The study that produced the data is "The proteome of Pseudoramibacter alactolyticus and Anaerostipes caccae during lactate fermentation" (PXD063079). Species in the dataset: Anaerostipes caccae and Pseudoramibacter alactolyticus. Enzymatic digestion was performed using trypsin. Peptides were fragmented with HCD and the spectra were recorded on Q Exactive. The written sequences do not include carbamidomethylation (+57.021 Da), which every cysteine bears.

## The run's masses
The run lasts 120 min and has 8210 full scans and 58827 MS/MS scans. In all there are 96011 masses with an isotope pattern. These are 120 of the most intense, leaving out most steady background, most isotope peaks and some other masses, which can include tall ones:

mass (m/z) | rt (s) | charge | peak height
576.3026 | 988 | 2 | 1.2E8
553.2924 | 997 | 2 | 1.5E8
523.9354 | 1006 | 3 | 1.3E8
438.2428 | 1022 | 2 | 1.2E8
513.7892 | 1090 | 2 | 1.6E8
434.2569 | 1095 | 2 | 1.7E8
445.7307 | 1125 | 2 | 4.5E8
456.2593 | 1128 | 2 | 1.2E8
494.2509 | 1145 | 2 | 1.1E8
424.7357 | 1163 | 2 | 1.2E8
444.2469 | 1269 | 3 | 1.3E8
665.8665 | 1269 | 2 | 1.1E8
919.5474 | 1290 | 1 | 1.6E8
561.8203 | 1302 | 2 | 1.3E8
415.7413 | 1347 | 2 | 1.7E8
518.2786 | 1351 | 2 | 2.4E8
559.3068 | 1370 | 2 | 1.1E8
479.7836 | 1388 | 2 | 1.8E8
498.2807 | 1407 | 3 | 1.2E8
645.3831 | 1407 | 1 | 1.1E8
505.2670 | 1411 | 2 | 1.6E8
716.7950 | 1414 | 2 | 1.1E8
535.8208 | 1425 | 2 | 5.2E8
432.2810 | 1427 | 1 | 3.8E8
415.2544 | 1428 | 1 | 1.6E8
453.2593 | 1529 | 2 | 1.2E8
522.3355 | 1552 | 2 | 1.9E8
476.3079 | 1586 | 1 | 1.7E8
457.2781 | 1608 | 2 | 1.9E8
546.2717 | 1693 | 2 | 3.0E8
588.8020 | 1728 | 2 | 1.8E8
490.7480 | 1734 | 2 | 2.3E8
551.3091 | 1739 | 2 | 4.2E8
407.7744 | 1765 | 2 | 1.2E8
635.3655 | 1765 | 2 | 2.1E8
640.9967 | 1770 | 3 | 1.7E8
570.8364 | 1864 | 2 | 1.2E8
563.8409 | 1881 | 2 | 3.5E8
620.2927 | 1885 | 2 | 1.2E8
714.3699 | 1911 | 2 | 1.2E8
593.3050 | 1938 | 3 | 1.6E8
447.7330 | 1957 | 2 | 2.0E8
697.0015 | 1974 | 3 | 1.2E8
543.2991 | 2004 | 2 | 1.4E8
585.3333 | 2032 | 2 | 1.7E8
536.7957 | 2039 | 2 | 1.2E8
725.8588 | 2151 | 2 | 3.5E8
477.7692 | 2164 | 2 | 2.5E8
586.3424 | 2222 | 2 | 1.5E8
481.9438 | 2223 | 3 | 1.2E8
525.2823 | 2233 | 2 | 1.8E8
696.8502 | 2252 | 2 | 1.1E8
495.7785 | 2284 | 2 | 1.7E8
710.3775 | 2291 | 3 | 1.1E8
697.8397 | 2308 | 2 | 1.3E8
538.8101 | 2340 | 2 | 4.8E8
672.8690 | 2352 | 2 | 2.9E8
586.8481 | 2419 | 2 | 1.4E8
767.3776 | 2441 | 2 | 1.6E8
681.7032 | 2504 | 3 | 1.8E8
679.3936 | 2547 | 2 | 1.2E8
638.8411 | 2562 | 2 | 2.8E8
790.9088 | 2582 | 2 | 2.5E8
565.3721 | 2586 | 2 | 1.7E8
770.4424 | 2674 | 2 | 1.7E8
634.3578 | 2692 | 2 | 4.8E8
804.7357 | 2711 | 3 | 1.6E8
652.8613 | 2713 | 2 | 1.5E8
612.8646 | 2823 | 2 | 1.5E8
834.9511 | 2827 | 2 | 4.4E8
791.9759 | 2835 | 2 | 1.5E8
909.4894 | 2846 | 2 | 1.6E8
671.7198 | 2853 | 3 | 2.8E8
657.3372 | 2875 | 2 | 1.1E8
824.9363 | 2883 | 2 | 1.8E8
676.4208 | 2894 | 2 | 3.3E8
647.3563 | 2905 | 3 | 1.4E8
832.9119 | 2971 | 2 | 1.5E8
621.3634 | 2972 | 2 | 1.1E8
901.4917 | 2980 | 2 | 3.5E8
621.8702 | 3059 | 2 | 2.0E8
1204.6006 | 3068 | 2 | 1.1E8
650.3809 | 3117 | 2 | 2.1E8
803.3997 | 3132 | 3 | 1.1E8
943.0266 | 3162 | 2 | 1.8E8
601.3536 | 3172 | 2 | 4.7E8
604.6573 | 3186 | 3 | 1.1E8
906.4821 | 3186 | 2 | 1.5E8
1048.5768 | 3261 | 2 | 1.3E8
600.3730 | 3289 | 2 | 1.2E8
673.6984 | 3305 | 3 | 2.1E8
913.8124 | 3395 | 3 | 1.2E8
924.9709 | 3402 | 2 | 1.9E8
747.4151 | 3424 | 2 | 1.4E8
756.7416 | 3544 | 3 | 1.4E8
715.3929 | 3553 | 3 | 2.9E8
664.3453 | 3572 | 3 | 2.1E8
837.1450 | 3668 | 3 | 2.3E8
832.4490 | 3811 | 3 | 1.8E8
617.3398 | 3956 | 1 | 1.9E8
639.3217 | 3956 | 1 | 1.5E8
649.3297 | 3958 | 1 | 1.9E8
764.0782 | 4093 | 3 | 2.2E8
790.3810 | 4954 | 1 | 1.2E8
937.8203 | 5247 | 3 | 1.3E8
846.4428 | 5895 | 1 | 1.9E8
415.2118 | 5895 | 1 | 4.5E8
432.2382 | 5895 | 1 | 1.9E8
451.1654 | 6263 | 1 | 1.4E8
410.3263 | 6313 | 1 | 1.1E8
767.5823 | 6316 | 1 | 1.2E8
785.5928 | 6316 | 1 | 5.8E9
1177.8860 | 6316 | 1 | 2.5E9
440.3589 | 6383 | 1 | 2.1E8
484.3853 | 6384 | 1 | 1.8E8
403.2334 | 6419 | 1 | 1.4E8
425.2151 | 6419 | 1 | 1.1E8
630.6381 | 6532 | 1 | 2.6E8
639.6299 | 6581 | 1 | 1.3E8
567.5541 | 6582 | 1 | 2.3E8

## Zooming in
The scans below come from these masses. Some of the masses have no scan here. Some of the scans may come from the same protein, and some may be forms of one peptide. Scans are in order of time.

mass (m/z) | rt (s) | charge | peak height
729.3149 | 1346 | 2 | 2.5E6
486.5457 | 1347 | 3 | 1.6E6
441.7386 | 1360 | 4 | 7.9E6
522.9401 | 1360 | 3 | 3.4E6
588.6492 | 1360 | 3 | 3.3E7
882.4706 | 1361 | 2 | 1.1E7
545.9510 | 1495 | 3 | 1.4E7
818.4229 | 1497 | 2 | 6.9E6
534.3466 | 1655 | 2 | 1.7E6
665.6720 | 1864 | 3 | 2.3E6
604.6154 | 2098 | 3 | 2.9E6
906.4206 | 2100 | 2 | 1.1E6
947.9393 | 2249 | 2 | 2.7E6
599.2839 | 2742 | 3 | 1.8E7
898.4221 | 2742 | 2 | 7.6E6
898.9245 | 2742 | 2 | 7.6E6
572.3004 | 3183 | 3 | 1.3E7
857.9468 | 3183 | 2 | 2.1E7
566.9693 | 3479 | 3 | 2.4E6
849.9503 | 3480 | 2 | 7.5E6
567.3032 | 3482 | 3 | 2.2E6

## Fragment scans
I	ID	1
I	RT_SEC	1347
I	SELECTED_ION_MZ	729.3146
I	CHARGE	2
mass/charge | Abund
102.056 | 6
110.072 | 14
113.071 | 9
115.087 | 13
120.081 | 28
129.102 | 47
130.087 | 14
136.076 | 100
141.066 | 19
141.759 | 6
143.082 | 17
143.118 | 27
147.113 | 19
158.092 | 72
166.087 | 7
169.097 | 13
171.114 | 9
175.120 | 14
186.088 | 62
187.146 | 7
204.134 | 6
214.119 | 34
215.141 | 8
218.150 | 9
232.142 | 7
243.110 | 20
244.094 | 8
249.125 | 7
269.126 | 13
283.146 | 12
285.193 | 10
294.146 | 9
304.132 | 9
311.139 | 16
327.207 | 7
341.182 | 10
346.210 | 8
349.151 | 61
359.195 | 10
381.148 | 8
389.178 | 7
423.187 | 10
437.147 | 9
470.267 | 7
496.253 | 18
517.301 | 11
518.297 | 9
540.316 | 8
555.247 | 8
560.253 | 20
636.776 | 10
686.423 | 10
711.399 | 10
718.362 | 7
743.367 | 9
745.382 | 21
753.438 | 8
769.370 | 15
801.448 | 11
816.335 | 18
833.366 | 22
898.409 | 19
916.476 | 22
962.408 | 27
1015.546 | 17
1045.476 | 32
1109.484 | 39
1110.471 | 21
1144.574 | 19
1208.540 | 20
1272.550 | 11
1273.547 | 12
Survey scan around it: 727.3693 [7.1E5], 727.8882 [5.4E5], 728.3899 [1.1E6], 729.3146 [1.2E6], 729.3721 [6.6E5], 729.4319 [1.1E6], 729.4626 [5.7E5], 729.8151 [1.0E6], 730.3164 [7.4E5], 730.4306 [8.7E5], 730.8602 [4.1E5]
Peptide: NAYFECIHEM(+15.99)K
Reliability: very high, 99%
Protein: Ketol-acid reductoisomerase (NADP(+)) (ilvC, B0MCX7, Anaerostipes caccae)
Identified fragments:
mz,ion
147.11,y1
294.15,y2
423.19,y3
560.25,y4
833.37,y6
962.41,y7
1109.48,y8
555.25,y8++
1272.55,y9
636.78,y9++
186.09,b2
349.15,b3
129.10,y1-H2O
130.09,y1-NH3
359.20,y3-CH4SO
496.25,y4-CH4SO
769.37,y6-CH4SO
816.34,y6-NH3
898.41,y7-CH4SO
1045.48,y8-CH4SO
1208.54,y9-CH4SO
158.09,a2
283.15,internal-YF-CO
311.14,internal-YF
437.15,internal-FEC
102.06,imm(E)
110.07,imm(H)
120.08,imm(F)
136.08,imm(Y)
1273.55,y9 iso1

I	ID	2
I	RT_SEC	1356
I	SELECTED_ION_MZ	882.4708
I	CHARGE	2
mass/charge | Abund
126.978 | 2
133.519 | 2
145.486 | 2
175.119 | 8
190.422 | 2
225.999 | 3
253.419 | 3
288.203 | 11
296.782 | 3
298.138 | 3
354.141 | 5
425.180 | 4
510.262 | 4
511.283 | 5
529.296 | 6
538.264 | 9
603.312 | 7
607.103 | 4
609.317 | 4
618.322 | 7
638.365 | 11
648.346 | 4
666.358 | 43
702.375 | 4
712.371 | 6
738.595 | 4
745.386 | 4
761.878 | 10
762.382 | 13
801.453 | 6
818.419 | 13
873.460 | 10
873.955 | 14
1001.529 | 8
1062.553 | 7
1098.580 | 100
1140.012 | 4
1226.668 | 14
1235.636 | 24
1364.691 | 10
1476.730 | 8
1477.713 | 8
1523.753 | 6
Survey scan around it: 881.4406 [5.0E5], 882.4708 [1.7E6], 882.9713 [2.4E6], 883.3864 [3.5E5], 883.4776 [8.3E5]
Peptide: KLASEHPAEVVGEEIR
Reliability: very high, 99%
Protein: Ketol-acid reductoisomerase (NADP(+)) (ilvC, B0MCX7, Anaerostipes caccae)
Identified fragments:
mz,ion
175.12,y1
288.20,y2
603.31,y5
702.38,y6
801.45,y7
1001.53,y9
1098.58,y10
1235.64,y11
618.32,y11++
1364.69,y12
761.88,y14++
818.42,y15++
529.30,b5
666.36,b6
1062.55,b10
1476.73,b14
609.32,y11-H2O++
511.28,b5-H2O
648.35,b6-H2O
638.37,a6
873.46,p-H2O++
873.96,p-NH3++
298.14,internal-PAE
354.14,internal-SEH
425.18,internal-ASEH
762.38,y14++ iso1

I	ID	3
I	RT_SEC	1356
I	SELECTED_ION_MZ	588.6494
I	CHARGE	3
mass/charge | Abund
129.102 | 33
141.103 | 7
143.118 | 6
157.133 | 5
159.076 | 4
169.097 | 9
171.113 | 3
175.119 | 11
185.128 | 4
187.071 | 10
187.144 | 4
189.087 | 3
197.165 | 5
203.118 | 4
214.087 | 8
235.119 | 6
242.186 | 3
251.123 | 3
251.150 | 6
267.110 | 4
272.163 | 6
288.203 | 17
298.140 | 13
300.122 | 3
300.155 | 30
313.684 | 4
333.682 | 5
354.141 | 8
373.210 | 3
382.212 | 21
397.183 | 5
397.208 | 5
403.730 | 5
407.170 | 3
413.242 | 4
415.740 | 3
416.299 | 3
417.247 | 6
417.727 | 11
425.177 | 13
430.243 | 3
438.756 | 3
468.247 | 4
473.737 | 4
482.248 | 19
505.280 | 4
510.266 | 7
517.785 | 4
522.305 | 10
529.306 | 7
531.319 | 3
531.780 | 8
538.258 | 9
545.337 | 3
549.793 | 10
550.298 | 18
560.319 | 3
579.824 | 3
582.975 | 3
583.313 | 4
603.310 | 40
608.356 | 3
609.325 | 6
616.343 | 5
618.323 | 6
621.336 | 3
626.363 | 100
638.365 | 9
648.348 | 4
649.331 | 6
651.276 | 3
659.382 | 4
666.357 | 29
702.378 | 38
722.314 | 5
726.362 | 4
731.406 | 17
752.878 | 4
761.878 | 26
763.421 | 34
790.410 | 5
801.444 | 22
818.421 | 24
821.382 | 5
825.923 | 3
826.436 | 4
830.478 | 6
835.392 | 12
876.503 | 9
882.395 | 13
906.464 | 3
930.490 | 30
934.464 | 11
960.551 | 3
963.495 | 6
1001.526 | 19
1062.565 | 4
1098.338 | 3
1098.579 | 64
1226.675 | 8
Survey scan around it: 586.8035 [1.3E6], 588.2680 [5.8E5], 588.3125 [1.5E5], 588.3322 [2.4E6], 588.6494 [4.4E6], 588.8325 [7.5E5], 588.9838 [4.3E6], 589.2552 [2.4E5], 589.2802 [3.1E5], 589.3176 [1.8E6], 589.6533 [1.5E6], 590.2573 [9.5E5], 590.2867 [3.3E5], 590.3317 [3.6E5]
The same neutral mass as scan 2, at another charge and at about the same time. Recurring here: scan 2's y5, y6, y7, y9, y10, y11++, y14++ and y15++.
Peptide: KLASEHPAEVVGEEIR
Reliability: very high, 99%
Protein: Ketol-acid reductoisomerase (NADP(+)) (ilvC, B0MCX7, Anaerostipes caccae)
Identified fragments:
mz,ion
175.12,y1
288.20,y2
417.25,y3
603.31,y5
702.38,y6
801.44,y7
930.49,y8
1001.53,y9
1098.58,y10
549.79,y10++
618.32,y11++
726.36,y13++
761.88,y14++
818.42,y15++
242.19,b2
666.36,b6
333.68,b6++
382.21,b7++
417.73,b8++
963.50,b9
482.25,b9++
1062.57,b10
531.78,b10++
752.88,y14-H2O++
648.35,b6-H2O
649.33,b6-NH3
473.74,b9-NH3++
638.37,a6
582.98,p-NH3+++
141.10,internal-PA-CO
157.13,internal-LA-CO
159.08,internal-AS
169.10,internal-PA
185.13,internal-LA
235.12,internal-HP
267.11,internal-EH
272.16,internal-LAS
298.14,internal-PAE
354.14,internal-SEH
397.21,internal-PAEV
425.18,internal-ASEH
583.31,p-NH3+++ iso1
Probably mixed in: DALLHPVGTPR (2+, m/z 588.33): b2 187.07, b3 300.16, b4 413.24, y4 430.24, y5 529.31, b5 550.30, y6 626.36, y7 763.42, y8 876.50

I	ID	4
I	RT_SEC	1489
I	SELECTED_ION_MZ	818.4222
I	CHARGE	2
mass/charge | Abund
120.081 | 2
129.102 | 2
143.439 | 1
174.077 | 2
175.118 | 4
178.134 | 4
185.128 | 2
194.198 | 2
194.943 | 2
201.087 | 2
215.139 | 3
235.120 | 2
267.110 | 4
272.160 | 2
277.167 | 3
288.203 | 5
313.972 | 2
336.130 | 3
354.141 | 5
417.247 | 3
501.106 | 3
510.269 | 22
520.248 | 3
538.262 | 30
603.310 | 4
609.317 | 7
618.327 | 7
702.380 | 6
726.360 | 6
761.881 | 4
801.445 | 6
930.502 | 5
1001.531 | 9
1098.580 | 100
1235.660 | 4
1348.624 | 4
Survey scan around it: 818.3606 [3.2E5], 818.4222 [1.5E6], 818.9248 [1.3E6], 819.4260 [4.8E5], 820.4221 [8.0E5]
Compared with scan 3, this peptide measures about 128.10 Da lighter. Shared peaks include that scan's y6, y7, y8, y9, y10, y11++, y13++ and y14++. Shifted by that mass: scan 3's b6 to 538.26 (b5 here).
Peptide: LASEHPAEVVGEEIR
Reliability: very high, 99%
Protein: Ketol-acid reductoisomerase (NADP(+)) (ilvC, B0MCX7, Anaerostipes caccae)
Identified fragments:
mz,ion
175.12,y1
288.20,y2
417.25,y3
603.31,y5
702.38,y6
801.45,y7
930.50,y8
1001.53,y9
1098.58,y10
618.33,y11++
726.36,y13++
761.88,y14++
185.13,b2
272.16,b3
538.26,b5
1348.62,b13
609.32,y11-H2O++
520.25,b5-H2O
510.27,a5
201.09,internal-AE
235.12,internal-HP
267.11,internal-EH
336.13,internal-SEH-H2O
354.14,internal-SEH

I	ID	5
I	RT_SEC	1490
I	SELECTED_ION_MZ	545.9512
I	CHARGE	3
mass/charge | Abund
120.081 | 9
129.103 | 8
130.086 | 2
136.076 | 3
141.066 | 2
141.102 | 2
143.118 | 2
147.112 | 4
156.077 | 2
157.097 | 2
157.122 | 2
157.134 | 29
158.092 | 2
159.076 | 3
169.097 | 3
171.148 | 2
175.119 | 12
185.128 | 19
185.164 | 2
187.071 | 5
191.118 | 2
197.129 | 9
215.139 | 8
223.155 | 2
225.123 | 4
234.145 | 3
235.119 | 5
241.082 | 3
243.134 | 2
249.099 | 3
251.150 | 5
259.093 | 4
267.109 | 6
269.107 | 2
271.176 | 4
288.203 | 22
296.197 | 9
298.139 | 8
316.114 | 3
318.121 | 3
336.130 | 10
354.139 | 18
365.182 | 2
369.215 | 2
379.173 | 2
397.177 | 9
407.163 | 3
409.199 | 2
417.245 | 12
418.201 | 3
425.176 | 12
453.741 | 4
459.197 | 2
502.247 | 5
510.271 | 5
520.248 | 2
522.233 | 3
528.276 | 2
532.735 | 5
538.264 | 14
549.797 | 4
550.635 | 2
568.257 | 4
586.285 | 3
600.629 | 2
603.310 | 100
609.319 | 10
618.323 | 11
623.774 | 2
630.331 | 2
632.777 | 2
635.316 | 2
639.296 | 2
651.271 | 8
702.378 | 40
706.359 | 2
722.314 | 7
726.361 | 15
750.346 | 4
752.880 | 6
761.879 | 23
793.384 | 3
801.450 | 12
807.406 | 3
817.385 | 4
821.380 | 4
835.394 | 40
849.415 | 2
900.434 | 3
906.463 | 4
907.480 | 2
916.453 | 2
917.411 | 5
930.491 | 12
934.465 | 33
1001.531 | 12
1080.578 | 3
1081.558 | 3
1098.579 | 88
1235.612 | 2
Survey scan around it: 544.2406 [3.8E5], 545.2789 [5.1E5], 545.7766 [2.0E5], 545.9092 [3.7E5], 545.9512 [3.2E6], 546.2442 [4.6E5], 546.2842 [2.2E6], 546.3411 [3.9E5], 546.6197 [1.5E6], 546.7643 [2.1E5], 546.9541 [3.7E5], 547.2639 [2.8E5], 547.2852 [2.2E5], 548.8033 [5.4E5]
The same neutral mass as scan 4, at another charge and at about the same time. The peaks in common include scan 4's y6, y7, y8, y9, y10, y11++, y13++ and y14++.
Peptide: LASEHPAEVVGEEIR
Reliability: very high, 99%
Protein: Ketol-acid reductoisomerase (NADP(+)) (ilvC, B0MCX7, Anaerostipes caccae)
Identified fragments:
mz,ion
175.12,y1
288.20,y2
417.25,y3
603.31,y5
702.38,y6
801.45,y7
930.49,y8
1001.53,y9
1098.58,y10
549.80,y10++
618.32,y11++
726.36,y13++
761.88,y14++
185.13,b2
538.26,b5
635.32,b6
706.36,b7
835.39,b8
418.20,b8++
934.47,b9
158.09,y1-NH3
271.18,y2-NH3
528.28,y4-H2O
586.29,y5-NH3
1080.58,y10-H2O
1081.56,y10-NH3
609.32,y11-H2O++
752.88,y14-H2O++
520.25,b5-H2O
817.39,b8-H2O
409.20,b8-H2O++
916.45,b9-H2O
157.13,a2
510.27,a5
906.46,a9
129.10,internal-VG-CO
141.07,internal-AS-H2O
141.10,internal-PA-CO
157.10,internal-VG
159.08,internal-AS
169.10,internal-PA
187.07,internal-GE
215.14,internal-EI-CO
225.12,internal-EI-H2O
235.12,internal-HP
241.08,internal-EE-H2O
243.13,internal-EI
249.10,internal-EH-H2O
259.09,internal-EE
267.11,internal-EH
298.14,internal-PAE
316.11,internal-GEE
336.13,internal-SEH-H2O
354.14,internal-SEH
425.18,internal-ASEH

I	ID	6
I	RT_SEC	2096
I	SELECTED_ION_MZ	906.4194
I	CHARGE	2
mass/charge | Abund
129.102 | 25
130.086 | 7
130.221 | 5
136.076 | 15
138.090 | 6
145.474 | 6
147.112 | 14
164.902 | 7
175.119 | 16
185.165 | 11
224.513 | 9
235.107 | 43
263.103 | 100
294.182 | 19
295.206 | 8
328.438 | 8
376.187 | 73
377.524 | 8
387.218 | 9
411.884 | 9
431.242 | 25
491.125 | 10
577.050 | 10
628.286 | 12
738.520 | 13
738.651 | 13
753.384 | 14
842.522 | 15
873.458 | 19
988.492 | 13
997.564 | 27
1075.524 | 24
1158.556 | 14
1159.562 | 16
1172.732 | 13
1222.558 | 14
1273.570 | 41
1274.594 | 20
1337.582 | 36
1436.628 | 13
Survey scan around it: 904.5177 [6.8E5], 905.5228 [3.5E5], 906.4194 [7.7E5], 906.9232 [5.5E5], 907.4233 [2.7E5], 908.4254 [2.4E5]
Peptide: DFLVDM(+15.99)SDAGSQVHFK
Reliability: very high, 99%
Protein: Ketol-acid reductoisomerase (NADP(+)) (ilvC, B0MCX7, Anaerostipes caccae)
Identified fragments:
mz,ion
147.11,y1
294.18,y2
431.24,y3
873.46,y8
988.49,y9
1075.52,y10
1222.56,y11
1337.58,y12
263.10,b2
376.19,b3
129.10,y1-H2O
130.09,y1-NH3
1158.56,y11-CH4SO
235.11,a2
1159.56,y11-CH4SO iso1

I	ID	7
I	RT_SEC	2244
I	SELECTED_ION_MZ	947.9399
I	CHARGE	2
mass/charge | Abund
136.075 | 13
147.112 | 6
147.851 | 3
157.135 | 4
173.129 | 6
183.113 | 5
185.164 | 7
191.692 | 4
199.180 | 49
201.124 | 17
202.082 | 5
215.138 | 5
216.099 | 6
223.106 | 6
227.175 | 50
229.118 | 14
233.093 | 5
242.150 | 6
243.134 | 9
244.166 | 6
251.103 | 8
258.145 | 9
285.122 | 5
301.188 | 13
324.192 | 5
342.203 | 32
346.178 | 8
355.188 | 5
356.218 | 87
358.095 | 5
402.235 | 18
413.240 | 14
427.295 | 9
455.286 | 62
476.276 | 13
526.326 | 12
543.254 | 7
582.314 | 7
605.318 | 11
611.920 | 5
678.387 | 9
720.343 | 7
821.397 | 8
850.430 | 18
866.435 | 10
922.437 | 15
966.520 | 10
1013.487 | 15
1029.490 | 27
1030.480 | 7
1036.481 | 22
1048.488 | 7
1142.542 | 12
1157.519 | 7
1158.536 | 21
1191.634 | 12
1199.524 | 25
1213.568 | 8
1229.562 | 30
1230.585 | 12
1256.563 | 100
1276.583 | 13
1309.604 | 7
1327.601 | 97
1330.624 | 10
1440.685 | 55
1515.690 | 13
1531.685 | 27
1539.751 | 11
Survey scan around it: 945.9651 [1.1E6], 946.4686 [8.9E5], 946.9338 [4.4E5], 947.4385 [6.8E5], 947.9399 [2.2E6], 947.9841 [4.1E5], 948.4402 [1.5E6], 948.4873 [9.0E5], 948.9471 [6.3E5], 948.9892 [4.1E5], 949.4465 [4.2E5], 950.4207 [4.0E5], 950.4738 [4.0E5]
Peptide: unknown

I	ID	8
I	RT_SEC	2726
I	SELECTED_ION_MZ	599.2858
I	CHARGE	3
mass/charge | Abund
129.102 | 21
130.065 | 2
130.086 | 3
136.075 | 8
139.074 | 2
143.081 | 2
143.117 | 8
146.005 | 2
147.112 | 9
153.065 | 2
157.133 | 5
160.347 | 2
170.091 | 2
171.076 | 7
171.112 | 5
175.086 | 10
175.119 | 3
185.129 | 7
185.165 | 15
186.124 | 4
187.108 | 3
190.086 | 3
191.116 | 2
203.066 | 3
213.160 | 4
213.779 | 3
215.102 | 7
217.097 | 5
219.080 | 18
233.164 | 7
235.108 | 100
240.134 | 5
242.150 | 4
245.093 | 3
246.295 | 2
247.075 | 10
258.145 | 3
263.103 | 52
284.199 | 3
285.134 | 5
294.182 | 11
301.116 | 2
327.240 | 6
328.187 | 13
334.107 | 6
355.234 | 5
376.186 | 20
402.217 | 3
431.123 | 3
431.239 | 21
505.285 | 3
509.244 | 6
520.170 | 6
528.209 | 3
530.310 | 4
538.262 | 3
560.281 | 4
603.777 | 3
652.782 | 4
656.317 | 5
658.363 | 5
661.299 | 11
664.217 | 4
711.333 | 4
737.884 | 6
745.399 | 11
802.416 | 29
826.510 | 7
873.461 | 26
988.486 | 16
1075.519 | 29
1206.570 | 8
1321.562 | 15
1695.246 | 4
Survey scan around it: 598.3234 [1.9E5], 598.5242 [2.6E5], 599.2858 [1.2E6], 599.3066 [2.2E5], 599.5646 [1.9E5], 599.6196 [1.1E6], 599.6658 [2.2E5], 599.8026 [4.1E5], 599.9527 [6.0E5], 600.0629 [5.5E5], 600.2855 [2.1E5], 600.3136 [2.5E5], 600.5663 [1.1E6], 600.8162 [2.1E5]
Against scan 6, the neutral mass is about 15.99 Da lighter. Shared peaks include that scan's b2, b3, y1, y2, y3, y8, y9 and y10. Shifted by that mass: scan 6's y11 to 1206.57.
Peptide: DFLVDMSDAGSQVHFK
Reliability: very high, 99%
Protein: Ketol-acid reductoisomerase (NADP(+)) (ilvC, B0MCX7, Anaerostipes caccae)
Identified fragments:
mz,ion
147.11,y1
294.18,y2
431.24,y3
530.31,y4
658.36,y5
745.40,y6
802.42,y7
873.46,y8
988.49,y9
1075.52,y10
538.26,y10++
1206.57,y11
603.78,y11++
1321.56,y12
661.30,y12++
263.10,b2
376.19,b3
129.10,y1-H2O
130.09,y1-NH3
652.78,y12-NH3++
245.09,b2-H2O
235.11,a2
185.17,internal-LV-CO
187.11,internal-VD-CO
203.07,internal-SD
213.16,internal-LV
215.10,internal-VD
219.08,internal-MS
247.08,internal-DM
285.13,internal-HF
328.19,internal-LVD
334.11,internal-DMS

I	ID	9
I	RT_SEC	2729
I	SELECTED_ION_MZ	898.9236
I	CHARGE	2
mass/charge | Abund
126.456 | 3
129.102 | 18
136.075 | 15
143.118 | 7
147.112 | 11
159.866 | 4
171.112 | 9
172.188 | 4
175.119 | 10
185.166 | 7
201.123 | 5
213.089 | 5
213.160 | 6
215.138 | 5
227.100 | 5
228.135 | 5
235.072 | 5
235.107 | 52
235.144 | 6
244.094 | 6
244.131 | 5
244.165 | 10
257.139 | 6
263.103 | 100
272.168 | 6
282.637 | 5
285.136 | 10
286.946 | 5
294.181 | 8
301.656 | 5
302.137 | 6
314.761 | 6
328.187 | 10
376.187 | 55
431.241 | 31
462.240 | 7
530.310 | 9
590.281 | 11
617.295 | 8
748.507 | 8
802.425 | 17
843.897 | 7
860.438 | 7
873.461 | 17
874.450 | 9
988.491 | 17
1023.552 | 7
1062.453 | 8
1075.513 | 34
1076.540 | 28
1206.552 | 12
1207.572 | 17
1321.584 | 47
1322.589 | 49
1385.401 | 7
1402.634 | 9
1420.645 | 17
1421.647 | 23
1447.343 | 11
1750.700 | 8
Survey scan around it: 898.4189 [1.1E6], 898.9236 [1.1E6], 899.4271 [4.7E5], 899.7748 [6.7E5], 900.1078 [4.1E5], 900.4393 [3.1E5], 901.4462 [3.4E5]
Peptide: DFLVDMSDAGSQVHFK as its M+1 isotope
Reliability: very high, 99%
Protein: Ketol-acid reductoisomerase (NADP(+)) (ilvC, B0MCX7, Anaerostipes caccae)
Identified fragments:
mz,ion
147.11,y1
294.18,y2
431.24,y3
530.31,y4
802.43,y7
873.46,y8
988.49,y9
1075.51,y10
1206.55,y11
1321.58,y12
1420.65,y13
263.10,b2
376.19,b3
590.28,b5
129.10,y1-H2O
1402.63,y13-H2O
235.11,a2
185.17,internal-LV-CO
213.16,internal-LV
228.14,internal-QV
244.09,internal-DAG
257.14,internal-HF-CO
285.14,internal-HF
328.19,internal-LVD
1322.59,y12 iso1
1421.65,y13 iso1

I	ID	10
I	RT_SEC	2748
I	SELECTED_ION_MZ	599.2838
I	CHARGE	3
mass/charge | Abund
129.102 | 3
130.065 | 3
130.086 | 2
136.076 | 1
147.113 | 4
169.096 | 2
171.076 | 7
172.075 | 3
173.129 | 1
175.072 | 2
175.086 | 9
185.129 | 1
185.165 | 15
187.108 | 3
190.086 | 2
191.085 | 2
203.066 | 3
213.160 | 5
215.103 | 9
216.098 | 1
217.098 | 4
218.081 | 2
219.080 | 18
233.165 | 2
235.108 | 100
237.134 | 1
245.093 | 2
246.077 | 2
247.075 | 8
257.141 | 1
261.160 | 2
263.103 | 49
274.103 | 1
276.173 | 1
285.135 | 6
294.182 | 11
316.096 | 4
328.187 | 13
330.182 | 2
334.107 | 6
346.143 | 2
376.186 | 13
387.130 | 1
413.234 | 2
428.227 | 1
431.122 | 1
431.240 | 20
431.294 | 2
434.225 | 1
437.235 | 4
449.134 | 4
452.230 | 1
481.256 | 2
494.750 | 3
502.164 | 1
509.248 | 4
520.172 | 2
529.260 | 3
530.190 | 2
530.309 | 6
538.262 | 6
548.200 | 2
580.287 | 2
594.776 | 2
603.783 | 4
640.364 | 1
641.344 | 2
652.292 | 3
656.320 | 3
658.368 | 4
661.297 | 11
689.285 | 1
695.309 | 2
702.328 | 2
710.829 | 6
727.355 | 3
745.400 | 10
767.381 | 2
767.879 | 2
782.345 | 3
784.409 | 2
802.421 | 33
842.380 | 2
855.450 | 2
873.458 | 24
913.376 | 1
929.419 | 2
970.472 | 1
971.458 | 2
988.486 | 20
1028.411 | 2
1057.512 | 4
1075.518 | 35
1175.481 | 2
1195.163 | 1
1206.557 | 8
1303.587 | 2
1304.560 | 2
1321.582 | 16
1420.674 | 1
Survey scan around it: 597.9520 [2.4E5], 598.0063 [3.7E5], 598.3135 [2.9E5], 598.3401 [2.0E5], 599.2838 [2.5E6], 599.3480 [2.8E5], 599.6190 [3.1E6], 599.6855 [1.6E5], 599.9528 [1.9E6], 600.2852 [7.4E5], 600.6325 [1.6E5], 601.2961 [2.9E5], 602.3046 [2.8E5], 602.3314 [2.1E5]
The same precursor as scan 8 and at about the same time. Shared peaks include that scan's y8, y9, y10, y10++, y11, y11++, y12 and y12++.
Peptide: DFLVDMSDAGSQVHFK
Reliability: very high, 99%
Protein: Ketol-acid reductoisomerase (NADP(+)) (ilvC, B0MCX7, Anaerostipes caccae)
Identified fragments:
mz,ion
147.11,y1
294.18,y2
431.24,y3
530.31,y4
658.37,y5
745.40,y6
802.42,y7
873.46,y8
437.24,y8++
988.49,y9
494.75,y9++
1075.52,y10
538.26,y10++
1206.56,y11
603.78,y11++
1321.58,y12
661.30,y12++
710.83,y13++
263.10,b2
376.19,b3
129.10,y1-H2O
130.09,y1-NH3
276.17,y2-H2O
641.34,y5-NH3
784.41,y7-H2O
855.45,y8-H2O
428.23,y8-H2O++
970.47,y9-H2O
971.46,y9-NH3
1057.51,y10-H2O
529.26,y10-H2O++
594.78,y11-H2O++
1304.56,y12-NH3
652.29,y12-H2O++
245.09,b2-H2O
235.11,a2
175.07,internal-SD-CO
185.17,internal-LV-CO
187.11,internal-VD-CO
191.09,internal-MS-CO
203.07,internal-SD
213.16,internal-LV
215.10,internal-VD
216.10,internal-SQ
219.08,internal-MS
233.17,internal-FL-CO
237.13,internal-VH
247.08,internal-DM
257.14,internal-HF-CO
261.16,internal-FL
274.10,internal-SDA
285.14,internal-HF
316.10,internal-DMS-H2O
328.19,internal-LVD
334.11,internal-DMS
346.14,internal-VDM
449.13,internal-DMSD

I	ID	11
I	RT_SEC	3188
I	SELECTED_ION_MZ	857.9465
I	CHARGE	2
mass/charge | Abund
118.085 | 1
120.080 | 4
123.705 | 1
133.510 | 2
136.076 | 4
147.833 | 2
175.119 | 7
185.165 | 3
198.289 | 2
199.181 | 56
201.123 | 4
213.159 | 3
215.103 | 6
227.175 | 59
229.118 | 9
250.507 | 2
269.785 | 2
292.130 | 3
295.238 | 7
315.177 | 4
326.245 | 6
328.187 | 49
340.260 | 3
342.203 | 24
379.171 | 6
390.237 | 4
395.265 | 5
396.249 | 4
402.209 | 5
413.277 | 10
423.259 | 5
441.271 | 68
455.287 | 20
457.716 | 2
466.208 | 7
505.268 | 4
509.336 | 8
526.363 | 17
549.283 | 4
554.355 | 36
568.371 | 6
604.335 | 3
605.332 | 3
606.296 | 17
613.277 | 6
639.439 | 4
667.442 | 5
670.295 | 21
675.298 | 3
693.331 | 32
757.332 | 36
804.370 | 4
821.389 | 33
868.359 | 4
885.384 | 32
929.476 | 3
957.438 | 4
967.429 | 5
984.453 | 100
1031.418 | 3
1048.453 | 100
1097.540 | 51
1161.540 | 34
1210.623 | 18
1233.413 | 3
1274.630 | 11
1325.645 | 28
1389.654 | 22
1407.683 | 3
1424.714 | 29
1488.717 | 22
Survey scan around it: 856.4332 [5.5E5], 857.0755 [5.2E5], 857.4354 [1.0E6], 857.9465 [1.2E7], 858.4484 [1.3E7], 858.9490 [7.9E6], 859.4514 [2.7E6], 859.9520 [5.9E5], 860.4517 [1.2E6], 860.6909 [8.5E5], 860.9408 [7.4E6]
Peptide: LIVDLIYQSGFSGM(+15.99)R
Reliability: very high, 99%
Protein: Ketol-acid reductoisomerase (NADP(+)) (ilvC, B0MCX7, Anaerostipes caccae)
Identified fragments:
mz,ion
175.12,y1
379.17,y3
466.21,y4
613.28,y5
670.30,y6
757.33,y7
885.38,y8
1048.45,y9
1161.54,y10
1274.63,y11
1389.65,y12
1488.72,y13
227.18,b2
326.25,b3
441.27,b4
554.36,b5
667.44,b6
315.18,y3-CH4SO
402.21,y4-CH4SO
549.28,y5-CH4SO
606.30,y6-CH4SO
693.33,y7-CH4SO
821.39,y8-CH4SO
868.36,y8-NH3
984.45,y9-CH4SO
1031.42,y9-NH3
1097.54,y10-CH4SO
1210.62,y11-CH4SO
1325.65,y12-CH4SO
1424.71,y13-CH4SO
423.26,b4-H2O
199.18,a2
413.28,a4
526.36,a5
185.17,internal-IV-CO
201.12,internal-DL-CO
213.16,internal-IV
215.10,internal-VD
229.12,internal-DL
292.13,internal-YQ
328.19,internal-IVD
342.20,internal-DLI
390.24,internal-LIY
505.27,internal-DLIY
120.08,imm(F)
136.08,imm(Y)

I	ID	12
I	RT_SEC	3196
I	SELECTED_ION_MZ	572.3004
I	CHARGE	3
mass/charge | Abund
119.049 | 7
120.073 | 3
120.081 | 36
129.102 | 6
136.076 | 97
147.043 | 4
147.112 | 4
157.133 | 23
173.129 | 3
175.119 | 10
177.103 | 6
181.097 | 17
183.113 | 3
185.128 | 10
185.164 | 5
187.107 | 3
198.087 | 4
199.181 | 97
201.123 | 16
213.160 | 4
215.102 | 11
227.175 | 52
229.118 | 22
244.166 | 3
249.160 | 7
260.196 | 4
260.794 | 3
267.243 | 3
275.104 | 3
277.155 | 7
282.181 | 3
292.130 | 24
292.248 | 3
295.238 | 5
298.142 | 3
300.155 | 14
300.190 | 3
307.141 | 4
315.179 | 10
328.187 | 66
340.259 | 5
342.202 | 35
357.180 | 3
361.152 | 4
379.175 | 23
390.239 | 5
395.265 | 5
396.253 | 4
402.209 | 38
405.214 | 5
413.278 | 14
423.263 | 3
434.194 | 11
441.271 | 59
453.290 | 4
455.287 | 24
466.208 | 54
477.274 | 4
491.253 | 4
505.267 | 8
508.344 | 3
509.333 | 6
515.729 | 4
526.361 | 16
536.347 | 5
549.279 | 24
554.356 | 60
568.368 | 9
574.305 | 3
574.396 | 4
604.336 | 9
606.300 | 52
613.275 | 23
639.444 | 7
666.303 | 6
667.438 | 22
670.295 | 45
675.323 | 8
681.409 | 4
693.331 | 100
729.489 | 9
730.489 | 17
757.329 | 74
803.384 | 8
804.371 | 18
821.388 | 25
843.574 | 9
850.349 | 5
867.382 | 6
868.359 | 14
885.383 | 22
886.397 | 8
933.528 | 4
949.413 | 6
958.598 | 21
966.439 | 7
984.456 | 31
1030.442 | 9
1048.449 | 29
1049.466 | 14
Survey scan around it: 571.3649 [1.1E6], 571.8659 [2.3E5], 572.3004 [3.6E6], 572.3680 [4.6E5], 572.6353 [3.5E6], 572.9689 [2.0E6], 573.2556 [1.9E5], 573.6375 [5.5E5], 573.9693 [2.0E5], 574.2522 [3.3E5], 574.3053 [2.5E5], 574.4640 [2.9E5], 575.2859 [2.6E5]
The same neutral mass as scan 11, in a different charge state and at about the same time. The peaks in common include scan 11's y1, y3, y4, y5, y6, y7, y8 and y9.
Peptide: LIVDLIYQSGFSGM(+15.99)R
Reliability: very high, 99%
Protein: Ketol-acid reductoisomerase (NADP(+)) (ilvC, B0MCX7, Anaerostipes caccae)
Identified fragments:
mz,ion
175.12,y1
379.18,y3
466.21,y4
613.28,y5
307.14,y5++
670.30,y6
757.33,y7
885.38,y8
1048.45,y9
227.18,b2
441.27,b4
554.36,b5
667.44,b6
315.18,y3-CH4SO
402.21,y4-CH4SO
549.28,y5-CH4SO
606.30,y6-CH4SO
693.33,y7-CH4SO
821.39,y8-CH4SO
867.38,y8-H2O
868.36,y8-NH3
434.19,y8-H2O++
984.46,y9-CH4SO
1030.44,y9-H2O
423.26,b4-H2O
536.35,b5-H2O
199.18,a2
413.28,a4
526.36,a5
639.44,a6
185.16,internal-IV-CO
187.11,internal-VD-CO
201.12,internal-DL-CO
213.16,internal-IV
215.10,internal-VD
229.12,internal-DL
249.16,internal-IY-CO
277.16,internal-IY
292.13,internal-YQ
328.19,internal-IVD
342.20,internal-DLI
390.24,internal-LIY
405.21,internal-IYQ
505.27,internal-DLIY
120.08,imm(F)
136.08,imm(Y)

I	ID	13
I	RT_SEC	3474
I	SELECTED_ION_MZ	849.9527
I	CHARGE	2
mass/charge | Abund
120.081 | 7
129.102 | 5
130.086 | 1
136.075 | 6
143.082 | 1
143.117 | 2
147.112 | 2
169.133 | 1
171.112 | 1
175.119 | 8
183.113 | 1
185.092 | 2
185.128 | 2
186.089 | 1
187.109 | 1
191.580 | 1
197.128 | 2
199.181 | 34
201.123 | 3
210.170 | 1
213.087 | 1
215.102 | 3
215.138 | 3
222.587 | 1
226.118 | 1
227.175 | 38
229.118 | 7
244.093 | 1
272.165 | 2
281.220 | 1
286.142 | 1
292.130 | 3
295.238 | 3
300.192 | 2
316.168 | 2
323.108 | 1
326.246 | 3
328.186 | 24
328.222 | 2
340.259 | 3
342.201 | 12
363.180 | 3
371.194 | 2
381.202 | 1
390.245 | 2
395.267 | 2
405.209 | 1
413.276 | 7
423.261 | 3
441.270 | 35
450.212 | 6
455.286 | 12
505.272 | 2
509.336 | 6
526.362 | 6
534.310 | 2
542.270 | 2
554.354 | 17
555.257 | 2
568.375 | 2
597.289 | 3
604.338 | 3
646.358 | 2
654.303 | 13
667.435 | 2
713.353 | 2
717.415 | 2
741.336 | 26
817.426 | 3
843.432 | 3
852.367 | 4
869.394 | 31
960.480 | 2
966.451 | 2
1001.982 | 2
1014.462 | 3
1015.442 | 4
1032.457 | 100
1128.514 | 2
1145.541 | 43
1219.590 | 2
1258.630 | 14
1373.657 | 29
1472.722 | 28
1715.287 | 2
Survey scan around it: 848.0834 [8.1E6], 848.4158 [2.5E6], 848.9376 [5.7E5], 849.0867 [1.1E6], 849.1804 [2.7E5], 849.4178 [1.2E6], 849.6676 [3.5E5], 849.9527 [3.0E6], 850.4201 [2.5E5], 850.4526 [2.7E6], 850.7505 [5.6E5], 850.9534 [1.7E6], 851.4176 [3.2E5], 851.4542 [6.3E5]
Relative to scan 11, this peptide measures about 15.99 Da lighter. Recurring here: that scan's b2, b3, b4, b5, b6 and y1. Moved by the same mass: scan 11's y3 to 363.18, y4 to 450.21, y6 to 654.30, y7 to 741.34, y8 to 869.39.
Peptide: LIVDLIYQSGFSGMR
Reliability: very high, 99%
Protein: Ketol-acid reductoisomerase (NADP(+)) (ilvC, B0MCX7, Anaerostipes caccae)
Identified fragments:
mz,ion
175.12,y1
363.18,y3
450.21,y4
654.30,y6
741.34,y7
869.39,y8
1032.46,y9
1145.54,y10
1258.63,y11
1373.66,y12
1472.72,y13
227.18,b2
326.25,b3
441.27,b4
554.35,b5
667.44,b6
852.37,y8-NH3
1128.51,y10-NH3
423.26,b4-H2O
199.18,a2
413.28,a4
526.36,a5
187.11,internal-VD-CO
201.12,internal-DL-CO
215.10,internal-VD
229.12,internal-DL
292.13,internal-YQ
328.19,internal-IVD
342.20,internal-DLI
120.08,imm(F)
136.08,imm(Y)

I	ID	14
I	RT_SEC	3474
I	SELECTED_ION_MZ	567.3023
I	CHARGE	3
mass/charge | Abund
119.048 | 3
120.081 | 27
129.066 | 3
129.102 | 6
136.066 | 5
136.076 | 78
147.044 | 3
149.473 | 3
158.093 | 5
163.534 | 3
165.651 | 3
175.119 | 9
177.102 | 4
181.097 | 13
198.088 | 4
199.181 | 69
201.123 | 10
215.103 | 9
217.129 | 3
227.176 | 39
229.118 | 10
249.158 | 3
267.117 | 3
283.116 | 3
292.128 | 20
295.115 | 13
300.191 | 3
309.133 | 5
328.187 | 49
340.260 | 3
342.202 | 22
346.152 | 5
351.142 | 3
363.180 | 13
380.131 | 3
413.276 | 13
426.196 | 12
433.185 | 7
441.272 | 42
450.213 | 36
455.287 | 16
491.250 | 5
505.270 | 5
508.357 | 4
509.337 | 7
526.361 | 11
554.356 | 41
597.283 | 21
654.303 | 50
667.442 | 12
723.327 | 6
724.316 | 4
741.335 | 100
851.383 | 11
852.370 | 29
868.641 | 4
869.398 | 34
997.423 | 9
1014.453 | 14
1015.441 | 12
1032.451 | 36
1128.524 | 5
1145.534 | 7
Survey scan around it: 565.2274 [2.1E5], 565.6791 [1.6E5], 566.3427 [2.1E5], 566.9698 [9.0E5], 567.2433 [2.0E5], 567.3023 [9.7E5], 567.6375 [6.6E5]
Peptide: LIVDLIYQSGFSGMR as its M+1 isotope
Reliability: very high, 99%
Protein: Ketol-acid reductoisomerase (NADP(+)) (ilvC, B0MCX7, Anaerostipes caccae)
Identified fragments:
mz,ion
175.12,y1
363.18,y3
450.21,y4
597.28,y5
654.30,y6
741.34,y7
869.40,y8
1032.45,y9
1145.53,y10
227.18,b2
441.27,b4
554.36,b5
667.44,b6
158.09,y1-NH3
346.15,y3-NH3
433.19,y4-NH3
723.33,y7-H2O
724.32,y7-NH3
851.38,y8-H2O
852.37,y8-NH3
426.20,y8-H2O++
1014.45,y9-H2O
1015.44,y9-NH3
1128.52,y10-NH3
199.18,a2
413.28,a4
526.36,a5
201.12,internal-DL-CO
215.10,internal-VD
229.12,internal-DL
292.13,internal-YQ
328.19,internal-IVD
342.20,internal-DLI
505.27,internal-DLIY
120.08,imm(F)
136.08,imm(Y)

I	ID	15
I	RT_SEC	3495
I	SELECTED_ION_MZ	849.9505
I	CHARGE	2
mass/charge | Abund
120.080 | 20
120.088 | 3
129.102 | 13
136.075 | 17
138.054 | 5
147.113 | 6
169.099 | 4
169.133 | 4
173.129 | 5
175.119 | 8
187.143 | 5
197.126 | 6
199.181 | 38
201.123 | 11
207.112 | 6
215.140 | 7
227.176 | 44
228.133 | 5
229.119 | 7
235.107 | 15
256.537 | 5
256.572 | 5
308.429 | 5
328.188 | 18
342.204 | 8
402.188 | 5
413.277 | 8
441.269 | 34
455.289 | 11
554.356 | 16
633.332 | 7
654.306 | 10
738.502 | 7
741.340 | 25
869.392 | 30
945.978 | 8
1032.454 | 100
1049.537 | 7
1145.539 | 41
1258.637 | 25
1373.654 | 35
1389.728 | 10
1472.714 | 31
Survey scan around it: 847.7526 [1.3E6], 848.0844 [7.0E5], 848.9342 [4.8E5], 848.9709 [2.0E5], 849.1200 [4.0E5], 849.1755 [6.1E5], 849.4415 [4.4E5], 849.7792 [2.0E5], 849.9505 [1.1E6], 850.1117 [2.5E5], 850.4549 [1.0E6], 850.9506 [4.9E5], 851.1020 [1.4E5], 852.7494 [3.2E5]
Same precursor as scan 13 and at about the same time. The peaks in common include that scan's y6, y7, y8, y9, y10, y11, y12 and y13.
Peptide: LIVDLIYQSGFSGMR
Reliability: very high, 99%
Protein: Ketol-acid reductoisomerase (NADP(+)) (ilvC, B0MCX7, Anaerostipes caccae)
Identified fragments:
mz,ion
175.12,y1
654.31,y6
741.34,y7
869.39,y8
1032.45,y9
1145.54,y10
1258.64,y11
1373.65,y12
1472.71,y13
227.18,b2
441.27,b4
554.36,b5
199.18,a2
413.28,a4
201.12,internal-DL-CO
207.11,internal-FS-CO
229.12,internal-DL
235.11,internal-FS
328.19,internal-IVD
342.20,internal-DLI
120.08,imm(F)
136.08,imm(Y)

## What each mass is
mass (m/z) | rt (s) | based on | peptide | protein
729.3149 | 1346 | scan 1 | NAYFECIHEM(+15.99)K | ilvC
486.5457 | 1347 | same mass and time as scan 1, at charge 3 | NAYFECIHEM(+15.99)K | ilvC
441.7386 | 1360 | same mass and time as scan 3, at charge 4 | KLASEHPAEVVGEEIR | ilvC
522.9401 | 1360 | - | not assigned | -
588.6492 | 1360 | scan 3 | KLASEHPAEVVGEEIR | ilvC
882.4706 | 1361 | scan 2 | KLASEHPAEVVGEEIR | ilvC
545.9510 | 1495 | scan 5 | LASEHPAEVVGEEIR | ilvC
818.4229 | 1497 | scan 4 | LASEHPAEVVGEEIR | ilvC
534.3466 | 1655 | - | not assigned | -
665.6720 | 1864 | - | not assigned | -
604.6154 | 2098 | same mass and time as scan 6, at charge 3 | DFLVDM(+15.99)SDAGSQVHFK | ilvC
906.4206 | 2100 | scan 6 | DFLVDM(+15.99)SDAGSQVHFK | ilvC
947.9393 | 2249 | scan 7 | not assigned | -
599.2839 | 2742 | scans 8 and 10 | DFLVDMSDAGSQVHFK | ilvC
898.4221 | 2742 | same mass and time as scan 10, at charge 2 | DFLVDMSDAGSQVHFK | ilvC
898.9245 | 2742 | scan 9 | DFLVDMSDAGSQVHFK as its M+1 isotope | ilvC
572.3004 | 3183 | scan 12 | LIVDLIYQSGFSGM(+15.99)R | ilvC
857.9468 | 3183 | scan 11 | LIVDLIYQSGFSGM(+15.99)R | ilvC
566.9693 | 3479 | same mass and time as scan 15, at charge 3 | LIVDLIYQSGFSGMR | ilvC
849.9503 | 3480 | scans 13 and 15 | LIVDLIYQSGFSGMR | ilvC
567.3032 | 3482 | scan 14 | LIVDLIYQSGFSGMR as its M+1 isotope | ilvC

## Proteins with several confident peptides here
- Scans 1, 2, 3, 4, 5, 6, 8, 9, 10, 11, 12, 13, 14 and 15: 5 peptides of Ketol-acid reductoisomerase (NADP(+)) (ilvC, B0MCX7, Anaerostipes caccae). These scans cover residues 228-253, 295-310 and 314-329 of its 343 residues.